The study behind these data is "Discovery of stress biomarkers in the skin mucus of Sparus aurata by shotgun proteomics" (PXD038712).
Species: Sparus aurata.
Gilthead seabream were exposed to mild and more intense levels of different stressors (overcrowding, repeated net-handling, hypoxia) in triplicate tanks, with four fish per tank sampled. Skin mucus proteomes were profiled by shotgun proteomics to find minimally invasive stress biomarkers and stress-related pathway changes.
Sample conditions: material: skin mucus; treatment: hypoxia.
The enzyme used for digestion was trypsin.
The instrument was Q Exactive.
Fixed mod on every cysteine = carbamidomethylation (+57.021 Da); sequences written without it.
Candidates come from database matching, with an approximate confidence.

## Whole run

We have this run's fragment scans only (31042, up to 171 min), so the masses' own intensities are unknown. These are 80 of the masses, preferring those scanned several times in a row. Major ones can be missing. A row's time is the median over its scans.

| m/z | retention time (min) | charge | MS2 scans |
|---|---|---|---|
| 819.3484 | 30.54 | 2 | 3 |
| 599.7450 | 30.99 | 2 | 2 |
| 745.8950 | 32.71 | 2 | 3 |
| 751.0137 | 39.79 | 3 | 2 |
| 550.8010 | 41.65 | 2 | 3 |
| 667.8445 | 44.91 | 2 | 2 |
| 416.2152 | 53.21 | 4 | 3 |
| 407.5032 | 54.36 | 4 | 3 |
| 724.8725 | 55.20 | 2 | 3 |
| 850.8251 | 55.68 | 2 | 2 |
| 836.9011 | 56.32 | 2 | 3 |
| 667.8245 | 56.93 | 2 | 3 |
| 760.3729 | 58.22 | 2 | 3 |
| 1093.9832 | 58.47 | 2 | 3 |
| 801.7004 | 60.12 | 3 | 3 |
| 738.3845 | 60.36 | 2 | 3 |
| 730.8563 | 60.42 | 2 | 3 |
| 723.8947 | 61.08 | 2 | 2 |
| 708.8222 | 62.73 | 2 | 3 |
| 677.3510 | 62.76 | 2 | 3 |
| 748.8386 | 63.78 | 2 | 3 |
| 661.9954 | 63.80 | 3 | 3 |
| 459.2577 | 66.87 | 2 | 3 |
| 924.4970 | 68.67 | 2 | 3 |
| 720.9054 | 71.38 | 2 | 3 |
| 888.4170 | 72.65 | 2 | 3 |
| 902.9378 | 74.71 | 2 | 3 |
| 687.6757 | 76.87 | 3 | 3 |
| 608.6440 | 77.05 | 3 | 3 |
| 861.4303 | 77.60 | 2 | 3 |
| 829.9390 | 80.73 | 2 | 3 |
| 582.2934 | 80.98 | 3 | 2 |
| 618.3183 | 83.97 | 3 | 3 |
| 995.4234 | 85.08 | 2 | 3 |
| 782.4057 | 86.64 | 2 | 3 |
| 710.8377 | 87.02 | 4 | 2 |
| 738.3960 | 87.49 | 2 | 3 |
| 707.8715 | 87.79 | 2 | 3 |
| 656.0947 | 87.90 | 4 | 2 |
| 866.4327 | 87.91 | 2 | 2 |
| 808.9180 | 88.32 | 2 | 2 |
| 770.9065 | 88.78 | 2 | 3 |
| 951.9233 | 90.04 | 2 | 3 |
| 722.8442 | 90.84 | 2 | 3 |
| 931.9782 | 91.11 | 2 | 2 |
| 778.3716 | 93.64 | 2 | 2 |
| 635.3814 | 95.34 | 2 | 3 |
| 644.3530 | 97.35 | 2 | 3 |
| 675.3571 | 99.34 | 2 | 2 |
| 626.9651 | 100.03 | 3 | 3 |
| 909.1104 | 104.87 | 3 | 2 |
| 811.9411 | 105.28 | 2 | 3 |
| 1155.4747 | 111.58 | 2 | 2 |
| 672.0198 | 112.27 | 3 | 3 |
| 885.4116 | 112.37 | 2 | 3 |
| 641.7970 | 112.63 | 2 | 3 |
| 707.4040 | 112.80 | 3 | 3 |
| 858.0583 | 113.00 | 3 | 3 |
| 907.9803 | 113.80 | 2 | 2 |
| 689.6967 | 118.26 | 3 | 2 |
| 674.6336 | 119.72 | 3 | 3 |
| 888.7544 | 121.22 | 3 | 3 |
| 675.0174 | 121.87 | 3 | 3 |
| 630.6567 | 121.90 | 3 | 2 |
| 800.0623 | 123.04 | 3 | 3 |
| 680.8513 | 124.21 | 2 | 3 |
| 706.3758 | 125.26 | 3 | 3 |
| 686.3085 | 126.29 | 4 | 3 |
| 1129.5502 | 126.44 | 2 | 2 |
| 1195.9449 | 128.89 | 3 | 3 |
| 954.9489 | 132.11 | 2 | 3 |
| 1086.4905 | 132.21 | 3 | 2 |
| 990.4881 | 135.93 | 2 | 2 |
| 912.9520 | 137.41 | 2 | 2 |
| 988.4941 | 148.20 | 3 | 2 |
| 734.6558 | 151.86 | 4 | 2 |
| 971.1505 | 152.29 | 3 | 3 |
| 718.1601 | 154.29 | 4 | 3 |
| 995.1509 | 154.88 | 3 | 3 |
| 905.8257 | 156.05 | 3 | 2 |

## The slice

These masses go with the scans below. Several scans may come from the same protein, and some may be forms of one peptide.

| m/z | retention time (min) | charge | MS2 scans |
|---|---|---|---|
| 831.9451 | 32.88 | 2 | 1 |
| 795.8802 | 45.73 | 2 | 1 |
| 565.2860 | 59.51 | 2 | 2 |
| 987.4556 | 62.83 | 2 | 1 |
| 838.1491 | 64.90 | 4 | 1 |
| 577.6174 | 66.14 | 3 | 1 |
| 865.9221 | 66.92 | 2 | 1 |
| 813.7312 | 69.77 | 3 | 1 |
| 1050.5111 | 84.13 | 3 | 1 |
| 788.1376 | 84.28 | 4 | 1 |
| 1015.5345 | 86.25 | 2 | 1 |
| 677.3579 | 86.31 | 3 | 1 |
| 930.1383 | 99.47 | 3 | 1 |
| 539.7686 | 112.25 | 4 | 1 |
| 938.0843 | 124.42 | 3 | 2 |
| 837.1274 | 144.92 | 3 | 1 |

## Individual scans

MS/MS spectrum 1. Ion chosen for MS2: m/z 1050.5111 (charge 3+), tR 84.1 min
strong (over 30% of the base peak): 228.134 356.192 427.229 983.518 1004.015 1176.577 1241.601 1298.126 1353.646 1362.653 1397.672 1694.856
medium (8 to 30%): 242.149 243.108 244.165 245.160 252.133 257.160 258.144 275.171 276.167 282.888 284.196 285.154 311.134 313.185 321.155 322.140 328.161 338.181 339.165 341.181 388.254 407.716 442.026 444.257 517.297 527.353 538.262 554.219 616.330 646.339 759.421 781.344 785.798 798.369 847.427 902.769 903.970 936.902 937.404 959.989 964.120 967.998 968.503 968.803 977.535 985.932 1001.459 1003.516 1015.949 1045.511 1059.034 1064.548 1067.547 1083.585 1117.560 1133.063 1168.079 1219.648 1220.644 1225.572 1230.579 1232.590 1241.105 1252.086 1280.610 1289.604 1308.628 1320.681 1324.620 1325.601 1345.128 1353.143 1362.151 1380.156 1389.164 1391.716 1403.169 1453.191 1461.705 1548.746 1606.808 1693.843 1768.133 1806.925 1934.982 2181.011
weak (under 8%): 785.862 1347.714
Interpretation: NLQAQNESMQAQISSQATHVSHIEEIQK - near certain, 99%
From: Kinectin 1 (KTN1, A0A671USY5)
Assignments:
  228.134 b2
  242.149 internal LQ
  243.108 internal QN
  257.160 y2-18
  258.144 y2-17
  275.171 y2
  313.185 internal LQA
  328.161 internal QAQ
  338.181 b3-18
  339.165 b3-17
  356.192 b3
  388.254 y3
  427.229 b4
  517.297 y4
  538.262 b5-17
  646.339 y5
  759.421 y6
  781.344 b7-17
  798.369 b7
  847.427 y15(2+)
  903.970 y16(2+)
  967.998 y17(2+)
  968.503 y17(2+) M+1
  983.518 y8
  1003.516 y18(2+)
  1004.015 y18(2+) M+1
  1059.034 y19-17(2+)
  1067.547 y19(2+)
  1133.063 y20(2+)
  1168.079 y21-17(2+)
  1176.577 y21(2+)
  1219.648 y10
  1220.644 y10 M+1
  1232.590 y22-17(2+)
  1241.105 y22(2+)
  1289.604 y23-17(2+)
  1298.126 y23(2+)
  1320.681 y11
  1325.601 b12-18
  1353.143 y24-18(2+)
  1353.646 y24-17(2+)
  1362.151 y24(2+)
  1389.164 y25-17(2+)
  1391.716 y12
  1397.672 y25(2+)
  1453.191 y26-17(2+)
  1461.705 y26(2+)
  1606.808 y14
  1693.843 y15
  1694.856 y15 M+1
  1806.925 y16
  1934.982 y17

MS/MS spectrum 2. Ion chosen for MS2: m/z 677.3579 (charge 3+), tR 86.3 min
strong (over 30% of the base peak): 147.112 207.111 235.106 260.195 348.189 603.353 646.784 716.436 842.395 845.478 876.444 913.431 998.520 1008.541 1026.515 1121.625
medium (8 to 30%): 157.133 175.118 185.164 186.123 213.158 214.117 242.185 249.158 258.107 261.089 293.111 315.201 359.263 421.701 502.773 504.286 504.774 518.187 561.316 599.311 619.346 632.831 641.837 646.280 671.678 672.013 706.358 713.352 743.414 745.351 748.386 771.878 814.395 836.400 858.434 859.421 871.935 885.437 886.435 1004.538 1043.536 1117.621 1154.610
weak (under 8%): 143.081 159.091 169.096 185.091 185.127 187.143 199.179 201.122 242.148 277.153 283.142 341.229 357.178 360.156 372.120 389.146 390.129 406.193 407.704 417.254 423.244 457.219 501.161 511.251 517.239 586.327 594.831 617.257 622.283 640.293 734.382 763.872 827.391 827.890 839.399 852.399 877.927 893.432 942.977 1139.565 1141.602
Interpretation: ALREENEALKQEMEVIK - near certain, 99%
From: Kinectin 1 (KTN1, A0A671USY5)
Assignments:
  147.112 y1
  157.133 a2
  185.127 b2
  242.185 y2-18
  260.195 y2
  341.229 b3
  357.178 b6(2+)
  359.263 y3
  360.156 internal MEV
  372.120 internal EME-18
  389.146 internal QEM
  390.129 internal EME
  421.701 b7(2+)
  457.219 b8(2+)
  502.773 y8(2+)
  517.239 internal KQEM
  518.187 internal QEME
  594.831 y10(2+)
  599.311 b5
  619.346 y5
  632.831 b11-18(2+)
  641.837 b11(2+)
  671.678 p-17(3+)
  672.013 p-17(3+) M+1
  706.358 b12(2+)
  713.352 b6
  748.386 y6
  771.878 b13(2+)
  814.395 a7
  827.391 b14-18(2+)
  827.890 b14-17(2+)
  836.400 b14(2+)
  842.395 b7
  858.434 y7-18
  859.421 y7-17
  876.444 y7
  885.437 a8
  913.431 b8
  998.520 a9
  1004.538 y8
  1026.515 b9
  1117.621 y9
  1154.610 b10

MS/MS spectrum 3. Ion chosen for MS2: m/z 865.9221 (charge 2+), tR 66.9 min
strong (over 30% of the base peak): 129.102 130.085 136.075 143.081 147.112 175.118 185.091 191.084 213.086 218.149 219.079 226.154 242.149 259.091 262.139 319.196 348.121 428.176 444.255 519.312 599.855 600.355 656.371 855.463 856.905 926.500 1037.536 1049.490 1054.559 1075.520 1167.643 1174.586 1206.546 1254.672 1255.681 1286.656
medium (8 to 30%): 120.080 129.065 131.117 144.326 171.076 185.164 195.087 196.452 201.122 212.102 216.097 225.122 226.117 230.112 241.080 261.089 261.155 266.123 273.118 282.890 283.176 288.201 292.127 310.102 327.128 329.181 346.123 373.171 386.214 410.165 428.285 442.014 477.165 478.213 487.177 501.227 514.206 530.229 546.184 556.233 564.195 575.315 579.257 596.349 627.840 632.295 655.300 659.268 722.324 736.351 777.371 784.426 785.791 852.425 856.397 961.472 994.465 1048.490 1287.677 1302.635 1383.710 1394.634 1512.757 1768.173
Interpretation: SMEESLQAAQHSITAK - near certain, 99%
From: Kinectin 1 (KTN1, A0A671USY5)
Assignments:
  129.102 y1-18
  130.085 y1-17
  147.112 y1
  191.084 a2
  201.122 y2-17
  218.149 y2
  219.079 b2
  319.196 y3
  329.181 internal SLQ
  346.123 internal EES
  348.121 b3
  477.165 b4
  519.312 y5
  546.184 b5-18
  564.195 b5
  575.315 y11-18(2+)
  627.840 y12(2+)
  656.371 y6
  659.268 b6-18
  784.426 y7
  855.463 y8
  856.905 p-18(2+)
  926.500 y9
  1037.536 y10-17
  1054.559 y10
  1167.643 y11
  1254.672 y12
  1255.681 y12 M+1
  1383.710 y13
  1394.634 b13-18
  1512.757 y14

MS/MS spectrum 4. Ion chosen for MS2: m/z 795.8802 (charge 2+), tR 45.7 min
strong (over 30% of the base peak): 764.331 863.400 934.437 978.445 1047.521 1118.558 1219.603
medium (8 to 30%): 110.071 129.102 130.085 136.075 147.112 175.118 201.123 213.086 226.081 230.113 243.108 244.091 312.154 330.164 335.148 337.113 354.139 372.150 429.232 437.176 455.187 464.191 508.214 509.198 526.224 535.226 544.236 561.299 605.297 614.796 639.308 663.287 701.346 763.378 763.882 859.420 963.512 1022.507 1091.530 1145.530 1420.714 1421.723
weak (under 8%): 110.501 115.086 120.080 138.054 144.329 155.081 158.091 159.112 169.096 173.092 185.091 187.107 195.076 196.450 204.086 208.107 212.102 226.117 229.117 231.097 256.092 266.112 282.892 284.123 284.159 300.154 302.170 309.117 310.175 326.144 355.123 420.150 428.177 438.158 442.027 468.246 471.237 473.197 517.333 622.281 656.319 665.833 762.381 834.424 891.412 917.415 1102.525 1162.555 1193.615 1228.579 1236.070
Interpretation: ENQTALAVTQAECR - near certain, 99%
From: Kinectin 1 (KTN1, A0A671USY5)
Assignments:
  155.081 internal TA-18
  158.091 y1-17
  173.092 internal TA
  175.118 y1
  201.123 internal VT
  212.102 internal QT-18
  226.081 b2-18
  230.113 internal QT
  243.108 internal NQ
  244.091 b2
  335.148 y2
  354.139 b3-18
  355.123 b3-17
  372.150 b3
  455.187 b4-18
  464.191 y3
  473.197 b4
  526.224 b5-18
  535.226 y4
  544.236 b5
  639.308 b6-18
  663.287 y5
  764.331 y6
  863.400 y7
  917.415 y8-17
  934.437 y8
  1047.521 y9
  1118.558 y10
  1219.603 y11

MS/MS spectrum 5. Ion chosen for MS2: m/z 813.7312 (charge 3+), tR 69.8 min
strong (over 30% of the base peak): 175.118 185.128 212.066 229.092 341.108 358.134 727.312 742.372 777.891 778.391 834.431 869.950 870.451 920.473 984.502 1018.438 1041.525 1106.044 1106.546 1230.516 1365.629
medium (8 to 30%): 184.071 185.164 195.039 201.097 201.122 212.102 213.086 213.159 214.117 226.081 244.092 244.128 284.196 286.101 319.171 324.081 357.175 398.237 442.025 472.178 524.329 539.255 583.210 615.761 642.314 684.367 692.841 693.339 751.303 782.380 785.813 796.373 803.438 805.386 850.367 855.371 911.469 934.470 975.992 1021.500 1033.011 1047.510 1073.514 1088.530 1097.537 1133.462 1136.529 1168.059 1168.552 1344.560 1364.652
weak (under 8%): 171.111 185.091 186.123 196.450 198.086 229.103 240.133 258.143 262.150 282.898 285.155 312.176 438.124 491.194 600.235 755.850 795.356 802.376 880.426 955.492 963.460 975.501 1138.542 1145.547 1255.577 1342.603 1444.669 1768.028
Interpretation: NNENQTALAVTQAECRDVLHR - near certain, 99%
From: Kinectin 1 (KTN1, A0A671USY5)
Assignments:
  171.111 internal AV
  175.118 y1
  185.164 internal VL-28
  201.097 a2
  201.122 internal VT
  212.066 b2-17
  213.159 internal VL
  226.081 internal NE-18
  229.092 b2
  244.092 internal NE
  312.176 y2
  341.108 b3-17
  358.134 b3
  472.178 b4
  524.329 y4
  583.210 b5-17
  600.235 b5
  642.314 y10(2+)
  692.841 y11(2+)
  693.339 y11(2+) M+1
  742.372 y12(2+)
  777.891 y13(2+)
  778.391 y13(2+) M+1
  834.431 y14(2+)
  869.950 y15(2+)
  870.451 y15(2+) M+1
  911.469 y16-18(2+)
  920.473 y16(2+)
  955.492 y7
  975.501 y17-18(2+)
  975.992 y17-17(2+)
  984.502 y17(2+)
  1033.011 y18-17(2+)
  1041.525 y18(2+)
  1097.537 y19-17(2+)
  1106.044 y19(2+)
  1106.546 y19(2+) M+1
  1138.542 b11-18
Likely interfering peptide: IAVNPDYQGMGYGSR [z=2] - b2 185.128, y2 262.150, b3 284.196, y3 319.171, b4 398.237, y5 539.255, y7 727.312, y8 855.371, y9 1018.438, y10 1133.462, y11 1230.516, y12 1344.560

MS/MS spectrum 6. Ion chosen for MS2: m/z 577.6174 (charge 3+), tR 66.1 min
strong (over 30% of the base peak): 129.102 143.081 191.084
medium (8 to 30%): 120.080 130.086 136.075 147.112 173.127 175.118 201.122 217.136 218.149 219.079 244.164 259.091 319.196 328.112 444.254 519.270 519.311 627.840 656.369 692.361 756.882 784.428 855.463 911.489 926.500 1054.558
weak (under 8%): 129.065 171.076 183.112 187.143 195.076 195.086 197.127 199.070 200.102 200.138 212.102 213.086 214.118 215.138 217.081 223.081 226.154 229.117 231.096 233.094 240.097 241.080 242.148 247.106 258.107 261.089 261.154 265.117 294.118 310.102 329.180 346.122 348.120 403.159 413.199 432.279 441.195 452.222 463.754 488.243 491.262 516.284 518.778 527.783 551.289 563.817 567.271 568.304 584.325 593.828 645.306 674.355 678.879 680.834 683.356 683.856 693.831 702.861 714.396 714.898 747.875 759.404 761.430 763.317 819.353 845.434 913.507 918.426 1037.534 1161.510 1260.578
Same neutral mass as scan 3, at another charge. The peaks in common include scan 3's y3, y5, y6, y7, y8, y9, y10 and y12(2+).
Interpretation: SMEESLQAAQHSITAK - near certain, 99%
From: Kinectin 1 (KTN1, A0A671USY5)
Assignments:
  129.102 y1-18
  130.086 y1-17
  143.081 internal AA
  147.112 y1
  187.143 internal IT-28
  191.084 a2
  197.127 internal IT-18
  199.070 internal ES-18
  200.102 internal QA
  200.138 y2-18
  201.122 y2-17
  215.138 internal IT
  217.081 internal ES
  218.149 y2
  219.079 b2
  231.096 internal EE-28
  233.094 internal ME-28
  241.080 internal EE-18
  242.148 internal LQ
  259.091 internal EE
  261.089 internal ME
  319.196 y3
  328.112 internal EES-18
  329.180 internal SLQ
  346.122 internal EES
  348.120 b3
  432.279 y4
  463.754 y9(2+)
  518.778 y10-18(2+)
  519.270 y10-17(2+)
  519.311 y5
  527.783 y10(2+)
  584.325 y11(2+)
  627.840 y12(2+)
  656.369 y6
  683.356 y13-18(2+)
  683.856 y13-18(2+) M+1
  692.361 y13(2+)
  747.875 y14-18(2+)
  756.882 y14(2+)
  784.428 y7
  855.463 y8
  926.500 y9
  1037.534 y10-17
  1054.558 y10

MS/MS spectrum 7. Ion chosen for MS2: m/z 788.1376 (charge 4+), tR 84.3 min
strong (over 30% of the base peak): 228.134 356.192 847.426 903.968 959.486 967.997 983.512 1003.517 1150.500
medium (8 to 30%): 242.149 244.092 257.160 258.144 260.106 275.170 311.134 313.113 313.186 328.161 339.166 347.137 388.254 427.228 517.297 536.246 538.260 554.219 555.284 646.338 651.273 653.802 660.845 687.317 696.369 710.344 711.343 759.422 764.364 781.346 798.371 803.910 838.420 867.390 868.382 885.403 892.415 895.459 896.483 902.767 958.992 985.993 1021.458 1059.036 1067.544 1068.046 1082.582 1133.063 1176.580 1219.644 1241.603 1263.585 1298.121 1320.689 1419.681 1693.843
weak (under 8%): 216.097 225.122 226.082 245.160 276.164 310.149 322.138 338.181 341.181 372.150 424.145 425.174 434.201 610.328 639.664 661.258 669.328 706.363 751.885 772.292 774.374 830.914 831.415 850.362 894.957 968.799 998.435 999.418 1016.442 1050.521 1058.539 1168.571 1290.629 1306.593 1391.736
Same neutral mass as scan 1, at another charge and at about the same time. Recurring here: scan 1's y15(2+), y16(2+), y17(2+), y18(2+), y19(2+), y20(2+), y21(2+) and y23(2+).
Interpretation: NLQAQNESMQAQISSQATHVSHIEEIQK - near certain, 99%
From: Kinectin 1 (KTN1, A0A671USY5)
Assignments:
  216.097 internal SQ
  226.082 internal NE-18
  228.134 b2
  242.149 internal LQ
  244.092 internal NE
  257.160 y2-18
  258.144 y2-17
  260.106 internal MQ
  275.170 y2
  310.149 internal ATH
  313.186 internal LQA
  328.161 internal QAQ
  338.181 b3-18
  339.166 b3-17
  347.137 internal SMQ
  356.192 b3
  372.150 internal QNE
  388.254 y3
  427.228 b4
  517.297 y4
  538.260 b5-17
  555.284 b5
  610.328 y10(2+)
  646.338 y5
  660.845 y11(2+)
  669.328 b6
  696.369 y12(2+)
  751.885 y13-17(2+)
  759.422 y6
  781.346 b7-17
  798.371 b7
  803.910 y14(2+)
  838.420 y15-18(2+)
  847.426 y15(2+)
  867.390 b8-18
  868.382 b8-17
  885.403 b8
  894.957 y16-18(2+)
  895.459 y16-17(2+)
  896.483 y7
  903.968 y16(2+)
  958.992 y17-18(2+)
  959.486 y17-17(2+)
  967.997 y17(2+)
  983.512 y8
  998.435 b9-18
  999.418 b9-17
  1003.517 y18(2+)
  1016.442 b9
  1058.539 y19-18(2+)
  1059.036 y19-17(2+)
  1067.544 y19(2+)
  1068.046 y19(2+) M+1
  1082.582 y9
  1133.063 y20(2+)
  1176.580 y21(2+)
  1219.644 y10
  1298.121 y23(2+)
  1320.689 y11
  1693.843 y15

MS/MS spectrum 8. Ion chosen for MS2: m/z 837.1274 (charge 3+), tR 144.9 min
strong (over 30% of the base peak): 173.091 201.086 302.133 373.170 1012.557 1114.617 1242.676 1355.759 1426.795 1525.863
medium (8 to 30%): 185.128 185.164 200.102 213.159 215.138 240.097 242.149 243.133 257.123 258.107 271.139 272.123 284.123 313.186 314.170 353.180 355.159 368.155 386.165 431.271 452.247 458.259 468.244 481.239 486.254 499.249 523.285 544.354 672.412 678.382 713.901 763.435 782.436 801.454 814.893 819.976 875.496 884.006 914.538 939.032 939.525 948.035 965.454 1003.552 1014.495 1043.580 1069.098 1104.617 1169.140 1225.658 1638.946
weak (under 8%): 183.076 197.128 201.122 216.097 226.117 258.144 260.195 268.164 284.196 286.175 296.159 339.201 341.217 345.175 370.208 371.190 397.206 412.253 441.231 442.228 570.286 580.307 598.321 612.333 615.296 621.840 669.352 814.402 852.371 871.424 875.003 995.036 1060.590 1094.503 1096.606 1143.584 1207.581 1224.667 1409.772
Interpretation: TAEALEQQLVALQAEIEQLRQK - near certain, 99%
From: Kinectin 1 (KTN1, A0A671USY5)
Assignments:
  173.091 b2
  183.076 internal AE-18
  185.128 internal AL
  185.164 internal LV-28
  200.102 internal QA
  201.086 internal AE
  213.159 internal LV
  215.138 internal LE-28
  240.097 internal EQ-18
  242.149 internal QL
  243.133 internal LE
  257.123 internal QQ
  258.107 internal EQ
  258.144 y2-17
  272.123 internal AEA
  284.123 b3-18
  284.196 internal LVA
  296.159 internal EAL-18
  302.133 b3
  313.186 internal ALQ
  314.170 internal EAL
  341.217 internal QLV
  345.175 a4
  353.180 internal LEQ-18
  355.159 b4-18
  368.155 internal EQQ-18
  370.208 internal QQL
  371.190 internal LEQ
  373.170 b4
  386.165 internal EQQ
  412.253 internal QLVA
  431.271 y3
  442.228 internal ALEQ
  458.259 a5
  468.244 b5-18
  486.254 b5
  499.249 internal LEQQ
  544.354 y4
  615.296 b6
  621.840 y10(2+)
  672.412 y5
  678.382 y11(2+)
  713.901 y12(2+)
  763.435 y13(2+)
  801.454 y6
  819.976 y14(2+)
  875.003 y15-18(2+)
  875.496 y15-17(2+)
  884.006 y15(2+)
  914.538 y7
  939.032 y16-18(2+)
  939.525 y16-17(2+)
  948.035 y16(2+)
  1003.552 y17-18(2+)
  1012.557 y17(2+)
  1043.580 y8
  1060.590 y18-17(2+)
  1069.098 y18(2+)
  1096.606 y9-18
  1104.617 y19(2+)
  1114.617 y9
  1169.140 y20(2+)
  1224.667 y10-18
  1225.658 y10-17
  1242.676 y10
  1355.759 y11
  1409.772 y12-17
  1426.795 y12
  1525.863 y13
  1638.946 y14

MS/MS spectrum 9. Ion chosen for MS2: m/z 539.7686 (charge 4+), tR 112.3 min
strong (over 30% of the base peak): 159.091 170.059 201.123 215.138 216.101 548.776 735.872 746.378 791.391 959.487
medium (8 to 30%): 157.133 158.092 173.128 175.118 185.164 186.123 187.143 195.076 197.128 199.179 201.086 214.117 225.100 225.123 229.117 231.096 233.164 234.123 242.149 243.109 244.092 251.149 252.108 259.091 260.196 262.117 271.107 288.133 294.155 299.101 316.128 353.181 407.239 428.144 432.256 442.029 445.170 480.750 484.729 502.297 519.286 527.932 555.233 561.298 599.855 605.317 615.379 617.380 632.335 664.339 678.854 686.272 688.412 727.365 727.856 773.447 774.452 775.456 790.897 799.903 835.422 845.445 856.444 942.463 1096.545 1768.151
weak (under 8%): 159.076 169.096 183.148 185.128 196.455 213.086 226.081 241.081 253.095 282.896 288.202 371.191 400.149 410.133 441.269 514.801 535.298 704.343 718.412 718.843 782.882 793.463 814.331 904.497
Interpretation: WEELQNFLHNVNAEREK - near certain, 99%
From: Kinectin 1 (KTN1, A0A671USY5)
Assignments:
  159.091 W immonium
  288.133 a2
  316.128 b2
  353.181 internal ELQ-18
  371.191 internal ELQ
  432.256 y3
  445.170 b3
  548.776 y9(2+)
  561.298 y4
  605.317 y10(2+)
  632.335 y5
  678.854 y11(2+)
  727.365 y12-17(2+)
  735.872 y12(2+)
  746.378 y6
  790.897 y13-18(2+)
  791.391 y13-17(2+)
  799.903 y13(2+)
  845.445 y7
  856.444 y14(2+)
  942.463 y8-17
  959.487 y8
  1096.545 y9

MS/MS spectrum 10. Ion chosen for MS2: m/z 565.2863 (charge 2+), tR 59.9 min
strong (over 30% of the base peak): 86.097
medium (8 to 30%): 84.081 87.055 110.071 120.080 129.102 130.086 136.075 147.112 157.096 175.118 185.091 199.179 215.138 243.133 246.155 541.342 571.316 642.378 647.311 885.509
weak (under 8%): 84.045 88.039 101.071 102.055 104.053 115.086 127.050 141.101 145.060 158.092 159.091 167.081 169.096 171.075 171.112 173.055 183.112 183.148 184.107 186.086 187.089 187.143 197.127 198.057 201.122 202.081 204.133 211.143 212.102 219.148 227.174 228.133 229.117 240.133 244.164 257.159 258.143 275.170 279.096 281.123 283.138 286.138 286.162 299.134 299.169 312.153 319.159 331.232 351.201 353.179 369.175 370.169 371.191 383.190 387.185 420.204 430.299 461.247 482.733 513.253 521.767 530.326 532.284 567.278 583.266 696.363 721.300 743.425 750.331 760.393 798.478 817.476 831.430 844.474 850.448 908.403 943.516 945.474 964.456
Interpretation: SPNALDAWQK - near certain, 99%
From: Kinectin 1 (KTN1, A0A671USY5)
Assignments:
  84.045 Q-17 immonium
  84.081 K-17 immonium
  86.097 L/I immonium
  87.055 N immonium
  88.039 D immonium
  101.071 Q immonium
  129.102 y1-18
  130.086 y1-17
  147.112 y1
  157.096 a2
  159.091 W immonium
  167.081 b2-18
  185.091 b2
  257.159 y2-18
  258.143 y2-17
  275.170 y2
  281.123 b3-18
  283.138 internal PNA
  299.134 b3
  299.169 internal NAL
  370.169 b4
  371.191 internal ALDA
  461.247 y3
  513.253 y9-17(2+)
  521.767 y9(2+)
  532.284 y4
  647.311 y5
  760.393 y6
  831.430 y7
  945.474 y8
Likely interfering peptide: LESGSLPVAVR [z=2] - y1 175.118, b2 243.133, b4 387.185, y5 541.342, y8 798.478, y9 885.509

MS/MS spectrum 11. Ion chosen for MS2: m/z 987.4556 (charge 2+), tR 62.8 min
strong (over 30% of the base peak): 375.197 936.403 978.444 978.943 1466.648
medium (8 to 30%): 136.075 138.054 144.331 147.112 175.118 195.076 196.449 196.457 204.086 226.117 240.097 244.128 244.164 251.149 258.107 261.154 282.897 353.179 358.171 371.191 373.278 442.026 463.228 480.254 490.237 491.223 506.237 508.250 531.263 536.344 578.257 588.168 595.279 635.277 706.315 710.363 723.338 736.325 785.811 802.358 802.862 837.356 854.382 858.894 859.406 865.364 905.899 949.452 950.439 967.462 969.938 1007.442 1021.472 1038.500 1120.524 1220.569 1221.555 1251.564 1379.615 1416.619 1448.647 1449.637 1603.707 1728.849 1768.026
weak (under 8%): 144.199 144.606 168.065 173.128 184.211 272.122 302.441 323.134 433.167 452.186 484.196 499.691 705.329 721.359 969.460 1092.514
Interpretation: QELHSQMLAAETEMNNK - near certain, 99%
From: Kinectin 1 (KTN1, A0A671USY5)
Assignments:
  147.112 y1
  240.097 b2-18
  244.128 y2-17
  251.149 internal LH
  258.107 b2
  261.154 y2
  272.122 internal AAE
  353.179 b3-18
  358.171 y3-17
  371.191 b3
  375.197 y3
  480.254 a4
  484.196 internal HSQM
  490.237 b4-18
  491.223 b4-17
  506.237 y4
  508.250 b4
  578.257 b5-17
  595.279 b5
  635.277 y5
  705.329 b6-18
  706.315 b6-17
  723.338 b6
  736.325 y6
  802.358 y14(2+)
  802.862 y14(2+) M+1
  837.356 b7-17
  854.382 b7
  858.894 y15(2+)
  865.364 y7
  936.403 y8
  949.452 b8-18
  950.439 b8-17
  967.462 b8
  978.444 p-18(2+)
  978.943 p-17(2+)
  1007.442 y9
  1021.472 b9-17
  1038.500 b9
  1092.514 b10-17
  1120.524 y10
  1220.569 b11-18
  1221.555 b11-17
  1251.564 y11
  1379.615 y12
  1448.647 y13-18
  1449.637 y13-17
  1466.648 y13
  1603.707 y14

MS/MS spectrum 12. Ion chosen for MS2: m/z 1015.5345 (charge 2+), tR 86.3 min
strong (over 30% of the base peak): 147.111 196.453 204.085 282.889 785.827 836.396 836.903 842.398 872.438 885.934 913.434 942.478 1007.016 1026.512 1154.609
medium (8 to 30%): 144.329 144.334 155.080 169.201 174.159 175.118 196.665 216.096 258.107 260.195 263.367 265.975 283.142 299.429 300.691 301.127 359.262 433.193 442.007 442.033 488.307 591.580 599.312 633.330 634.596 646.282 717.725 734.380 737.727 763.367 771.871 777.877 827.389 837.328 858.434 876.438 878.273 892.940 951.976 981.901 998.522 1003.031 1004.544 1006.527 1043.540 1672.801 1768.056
The same neutral mass as scan 2, in a different charge state and at about the same time. Shared peaks include that scan's b10, b13(2+), b14(2+), y1, y2, y3, y7 and y8.
Interpretation: ALREENEALKQEMEVIK - near certain, 99%
From: Kinectin 1 (KTN1, A0A671USY5)
Assignments:
  147.111 y1
  258.107 internal QE
  260.195 y2
  359.262 y3
  488.307 y4
  599.312 b5
  633.330 b11-17(2+)
  763.367 b13-17(2+)
  771.871 b13(2+)
  827.389 b14-18(2+)
  836.396 b14(2+)
  836.903 y14-17(2+)
  842.398 b7
  858.434 y7-18
  876.438 y7
  885.934 b15(2+)
  913.434 b8
  942.478 b16(2+)
  998.522 a9
  1004.544 y8
  1006.527 p-18(2+)
  1007.016 p-17(2+)
  1026.512 b9
  1154.609 b10
  1672.801 y14-17

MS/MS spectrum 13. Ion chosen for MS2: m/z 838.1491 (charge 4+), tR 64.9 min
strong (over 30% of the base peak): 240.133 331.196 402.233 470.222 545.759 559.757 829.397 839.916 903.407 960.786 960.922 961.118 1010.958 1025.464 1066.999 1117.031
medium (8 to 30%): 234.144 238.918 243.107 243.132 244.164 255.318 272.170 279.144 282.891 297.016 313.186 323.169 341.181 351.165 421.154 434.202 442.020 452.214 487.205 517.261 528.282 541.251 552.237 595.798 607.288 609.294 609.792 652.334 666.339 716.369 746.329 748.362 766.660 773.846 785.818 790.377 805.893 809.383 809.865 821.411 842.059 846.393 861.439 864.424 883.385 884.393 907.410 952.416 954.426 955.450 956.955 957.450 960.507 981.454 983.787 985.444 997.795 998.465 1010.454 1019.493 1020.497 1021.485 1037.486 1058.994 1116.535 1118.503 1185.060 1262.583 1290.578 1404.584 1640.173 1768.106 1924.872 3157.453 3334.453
Interpretation: [Gln->pyro-Glu]-QKTEPVDEAHVLVDSTAAANHQAAHNDDAPSK - near certain, 99%
From: Kinectin 1 (KTN1, A0A671USY5)
Assignments:
  234.144 y2
  240.133 b2
  313.186 a3
  323.169 b3-18
  331.196 y3
  341.181 b3
  402.233 y4
  452.214 b4-18
  470.222 b4
  517.261 y5
  559.757 b10(2+)
  609.294 b11(2+)
  609.792 b11(2+) M+1
  666.339 b6
  746.329 y7
  773.846 y15(2+)
  790.377 y23(3+)
  883.385 y8
  884.393 y8 M+1
  903.407 y18(2+)
  952.416 y19-17(2+)
  954.426 y9
  960.786 y28(3+)
  960.922 y19(2+)
  961.118 y28(3+) M+1
  981.454 b9
  1010.454 y20(2+)
  1010.958 y20(2+) M+1
  1021.485 b20-18(2+)
  1025.464 y10
  1037.486 y30(3+)
  1066.999 y21(2+)
  1116.535 y22(2+)
  1117.031 y22(2+) M+1
  1118.503 b10
  1185.060 y23(2+)
  1290.578 y12

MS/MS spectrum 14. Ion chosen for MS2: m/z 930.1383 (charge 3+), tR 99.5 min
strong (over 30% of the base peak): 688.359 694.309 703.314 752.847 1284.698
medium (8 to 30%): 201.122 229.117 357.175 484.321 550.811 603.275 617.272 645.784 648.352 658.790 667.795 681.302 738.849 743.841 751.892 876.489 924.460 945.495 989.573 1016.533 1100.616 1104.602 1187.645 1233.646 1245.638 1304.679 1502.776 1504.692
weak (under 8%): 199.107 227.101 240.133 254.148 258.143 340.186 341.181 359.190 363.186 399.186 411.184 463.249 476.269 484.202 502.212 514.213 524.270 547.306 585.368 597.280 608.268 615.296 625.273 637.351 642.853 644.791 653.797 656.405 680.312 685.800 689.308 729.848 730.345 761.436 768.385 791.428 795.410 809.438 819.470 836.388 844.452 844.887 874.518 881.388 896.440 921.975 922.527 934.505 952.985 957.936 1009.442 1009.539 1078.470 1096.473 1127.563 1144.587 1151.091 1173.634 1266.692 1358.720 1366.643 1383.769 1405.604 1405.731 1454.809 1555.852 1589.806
Interpretation: VEQMHQQQSHTAVPSPELLTALSEK - near certain, 99%
From: Kinectin 1 (KTN1, A0A671USY5)
Assignments:
  199.107 internal PE-28
  201.122 a2
  227.101 internal PE
  229.117 b2
  258.143 y2-18
  340.186 internal PEL
  357.175 b3
  363.186 y3
  411.184 internal PSPE
  476.269 y4
  524.270 internal PSPEL
  547.306 y5
  550.811 y10(2+)
  597.280 a5
  608.268 b10-18(2+)
  617.272 b10(2+)
  625.273 b5
  637.351 internal PSPELL
  642.853 y12(2+)
  648.352 y6
  658.790 b11-18(2+)
  667.795 b11(2+)
  694.309 b12-18(2+)
  703.314 b12(2+)
  743.841 b13-18(2+)
  752.847 b13(2+)
  761.436 y7
  844.887 b15(2+)
  874.518 y8
  881.388 b7
  924.460 p-17(3+)
  945.495 y18-18(2+)
  957.936 b17(2+)
  1009.442 b8
  1078.470 b9-18
  1096.473 b9
  1100.616 y10
  1151.091 y21(2+)
  1187.645 y11
  1266.692 y12-18
  1284.698 y12
  1383.769 y13
  1454.809 y14
  1504.692 b13
  1555.852 y15

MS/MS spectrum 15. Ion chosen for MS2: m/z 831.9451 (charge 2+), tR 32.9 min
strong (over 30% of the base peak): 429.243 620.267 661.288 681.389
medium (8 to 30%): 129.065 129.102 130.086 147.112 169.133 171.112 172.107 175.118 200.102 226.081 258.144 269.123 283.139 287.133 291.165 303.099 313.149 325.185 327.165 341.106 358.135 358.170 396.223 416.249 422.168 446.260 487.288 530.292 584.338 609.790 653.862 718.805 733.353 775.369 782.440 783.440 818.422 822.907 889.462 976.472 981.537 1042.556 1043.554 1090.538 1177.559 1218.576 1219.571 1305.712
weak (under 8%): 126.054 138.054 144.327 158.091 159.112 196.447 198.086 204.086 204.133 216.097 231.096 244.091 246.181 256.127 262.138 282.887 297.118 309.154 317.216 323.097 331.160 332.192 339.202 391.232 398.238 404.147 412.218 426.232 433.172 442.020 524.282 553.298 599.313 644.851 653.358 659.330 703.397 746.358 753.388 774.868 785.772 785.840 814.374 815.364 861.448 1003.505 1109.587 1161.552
Interpretation: ASQAPVQAQTPPPVSGK - near certain, 99%
From: Kinectin 1 (KTN1, A0A671USY5)
Assignments:
  129.102 y1-18
  130.086 y1-17
  147.112 y1
  204.133 y2
  269.123 b3-18
  287.133 b3
  291.165 y3
  309.154 internal QTP-18
  325.185 internal PVQ
  327.165 internal QTP
  358.170 b4
  391.232 internal PPPV
  396.223 internal QAPV
  487.288 y5
  524.282 internal PVQAQ
  584.338 y6
  644.851 y13-17(2+)
  653.358 y13(2+)
  653.862 y13(2+) M+1
  681.389 y7
  753.388 b8
  782.440 y8
  981.537 y10
  1109.587 y11
  1305.712 y13

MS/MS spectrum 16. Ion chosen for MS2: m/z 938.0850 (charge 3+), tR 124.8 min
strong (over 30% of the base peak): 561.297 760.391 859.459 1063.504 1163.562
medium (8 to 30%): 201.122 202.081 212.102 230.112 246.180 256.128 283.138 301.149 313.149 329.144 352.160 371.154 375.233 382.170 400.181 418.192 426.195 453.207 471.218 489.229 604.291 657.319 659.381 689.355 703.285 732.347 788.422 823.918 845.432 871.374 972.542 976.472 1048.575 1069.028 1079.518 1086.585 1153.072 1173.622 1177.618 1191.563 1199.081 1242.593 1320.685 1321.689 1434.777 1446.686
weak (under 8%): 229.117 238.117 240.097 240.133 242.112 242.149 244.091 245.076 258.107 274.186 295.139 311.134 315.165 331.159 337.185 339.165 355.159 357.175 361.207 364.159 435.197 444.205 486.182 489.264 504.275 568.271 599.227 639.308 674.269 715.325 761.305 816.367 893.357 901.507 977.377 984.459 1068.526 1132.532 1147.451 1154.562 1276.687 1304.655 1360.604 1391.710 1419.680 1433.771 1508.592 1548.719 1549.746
Interpretation: SNSADQASSESTVEDLQSMIQDQDVK - near certain, 99%
From: Kinectin 1 (KTN1, A0A671USY5)
Assignments:
  202.081 b2
  246.180 y2
  361.207 y3
  489.264 y4
  604.291 y5
  674.269 b7
  715.325 y6-17
  732.347 y6
  761.305 b8
  845.432 y7
  976.472 y8
  977.377 b10
  1063.504 y9
  1147.451 b12-18
  1191.563 y10
  1304.655 y11
  1419.680 y12
  1508.592 b15
  1548.719 y13

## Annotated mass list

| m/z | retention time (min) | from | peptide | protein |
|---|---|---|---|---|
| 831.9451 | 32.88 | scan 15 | ASQAPVQAQTPPPVSGK | KTN1 |
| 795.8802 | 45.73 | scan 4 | ENQTALAVTQAECR | KTN1 |
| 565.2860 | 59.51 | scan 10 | SPNALDAWQK | KTN1 |
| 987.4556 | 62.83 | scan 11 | QELHSQMLAAETEMNNK | KTN1 |
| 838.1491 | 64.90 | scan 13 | [Gln->pyro-Glu]-QKTEPVDEAHVLVDSTAAANHQAAHNDDAPSK | KTN1 |
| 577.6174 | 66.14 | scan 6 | SMEESLQAAQHSITAK | KTN1 |
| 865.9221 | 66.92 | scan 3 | SMEESLQAAQHSITAK | KTN1 |
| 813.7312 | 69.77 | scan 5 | NNENQTALAVTQAECRDVLHR | KTN1 |
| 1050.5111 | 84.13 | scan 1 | NLQAQNESMQAQISSQATHVSHIEEIQK | KTN1 |
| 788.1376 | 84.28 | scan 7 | NLQAQNESMQAQISSQATHVSHIEEIQK | KTN1 |
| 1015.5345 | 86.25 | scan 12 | ALREENEALKQEMEVIK | KTN1 |
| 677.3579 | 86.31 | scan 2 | ALREENEALKQEMEVIK | KTN1 |
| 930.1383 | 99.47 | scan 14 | VEQMHQQQSHTAVPSPELLTALSEK | KTN1 |
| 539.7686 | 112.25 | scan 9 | WEELQNFLHNVNAEREK | KTN1 |
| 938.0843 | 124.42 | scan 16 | SNSADQASSESTVEDLQSMIQDQDVK | KTN1 |
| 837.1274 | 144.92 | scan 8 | TAEALEQQLVALQAEIEQLRQK | KTN1 |

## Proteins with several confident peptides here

- Scans 1, 2, 3, 4, 5, 6, 7, 8, 9, 10, 11, 12, 13, 14, 15 and 16: 13 peptides of Kinectin 1 (KTN1, A0A671USY5). These scans cover residues 202-218, 278-309, 356-365, 541-557, 563-579, 633-660, 758-800, 803-818, 821-842, 887-911 and 936-956 of its 1242 residues.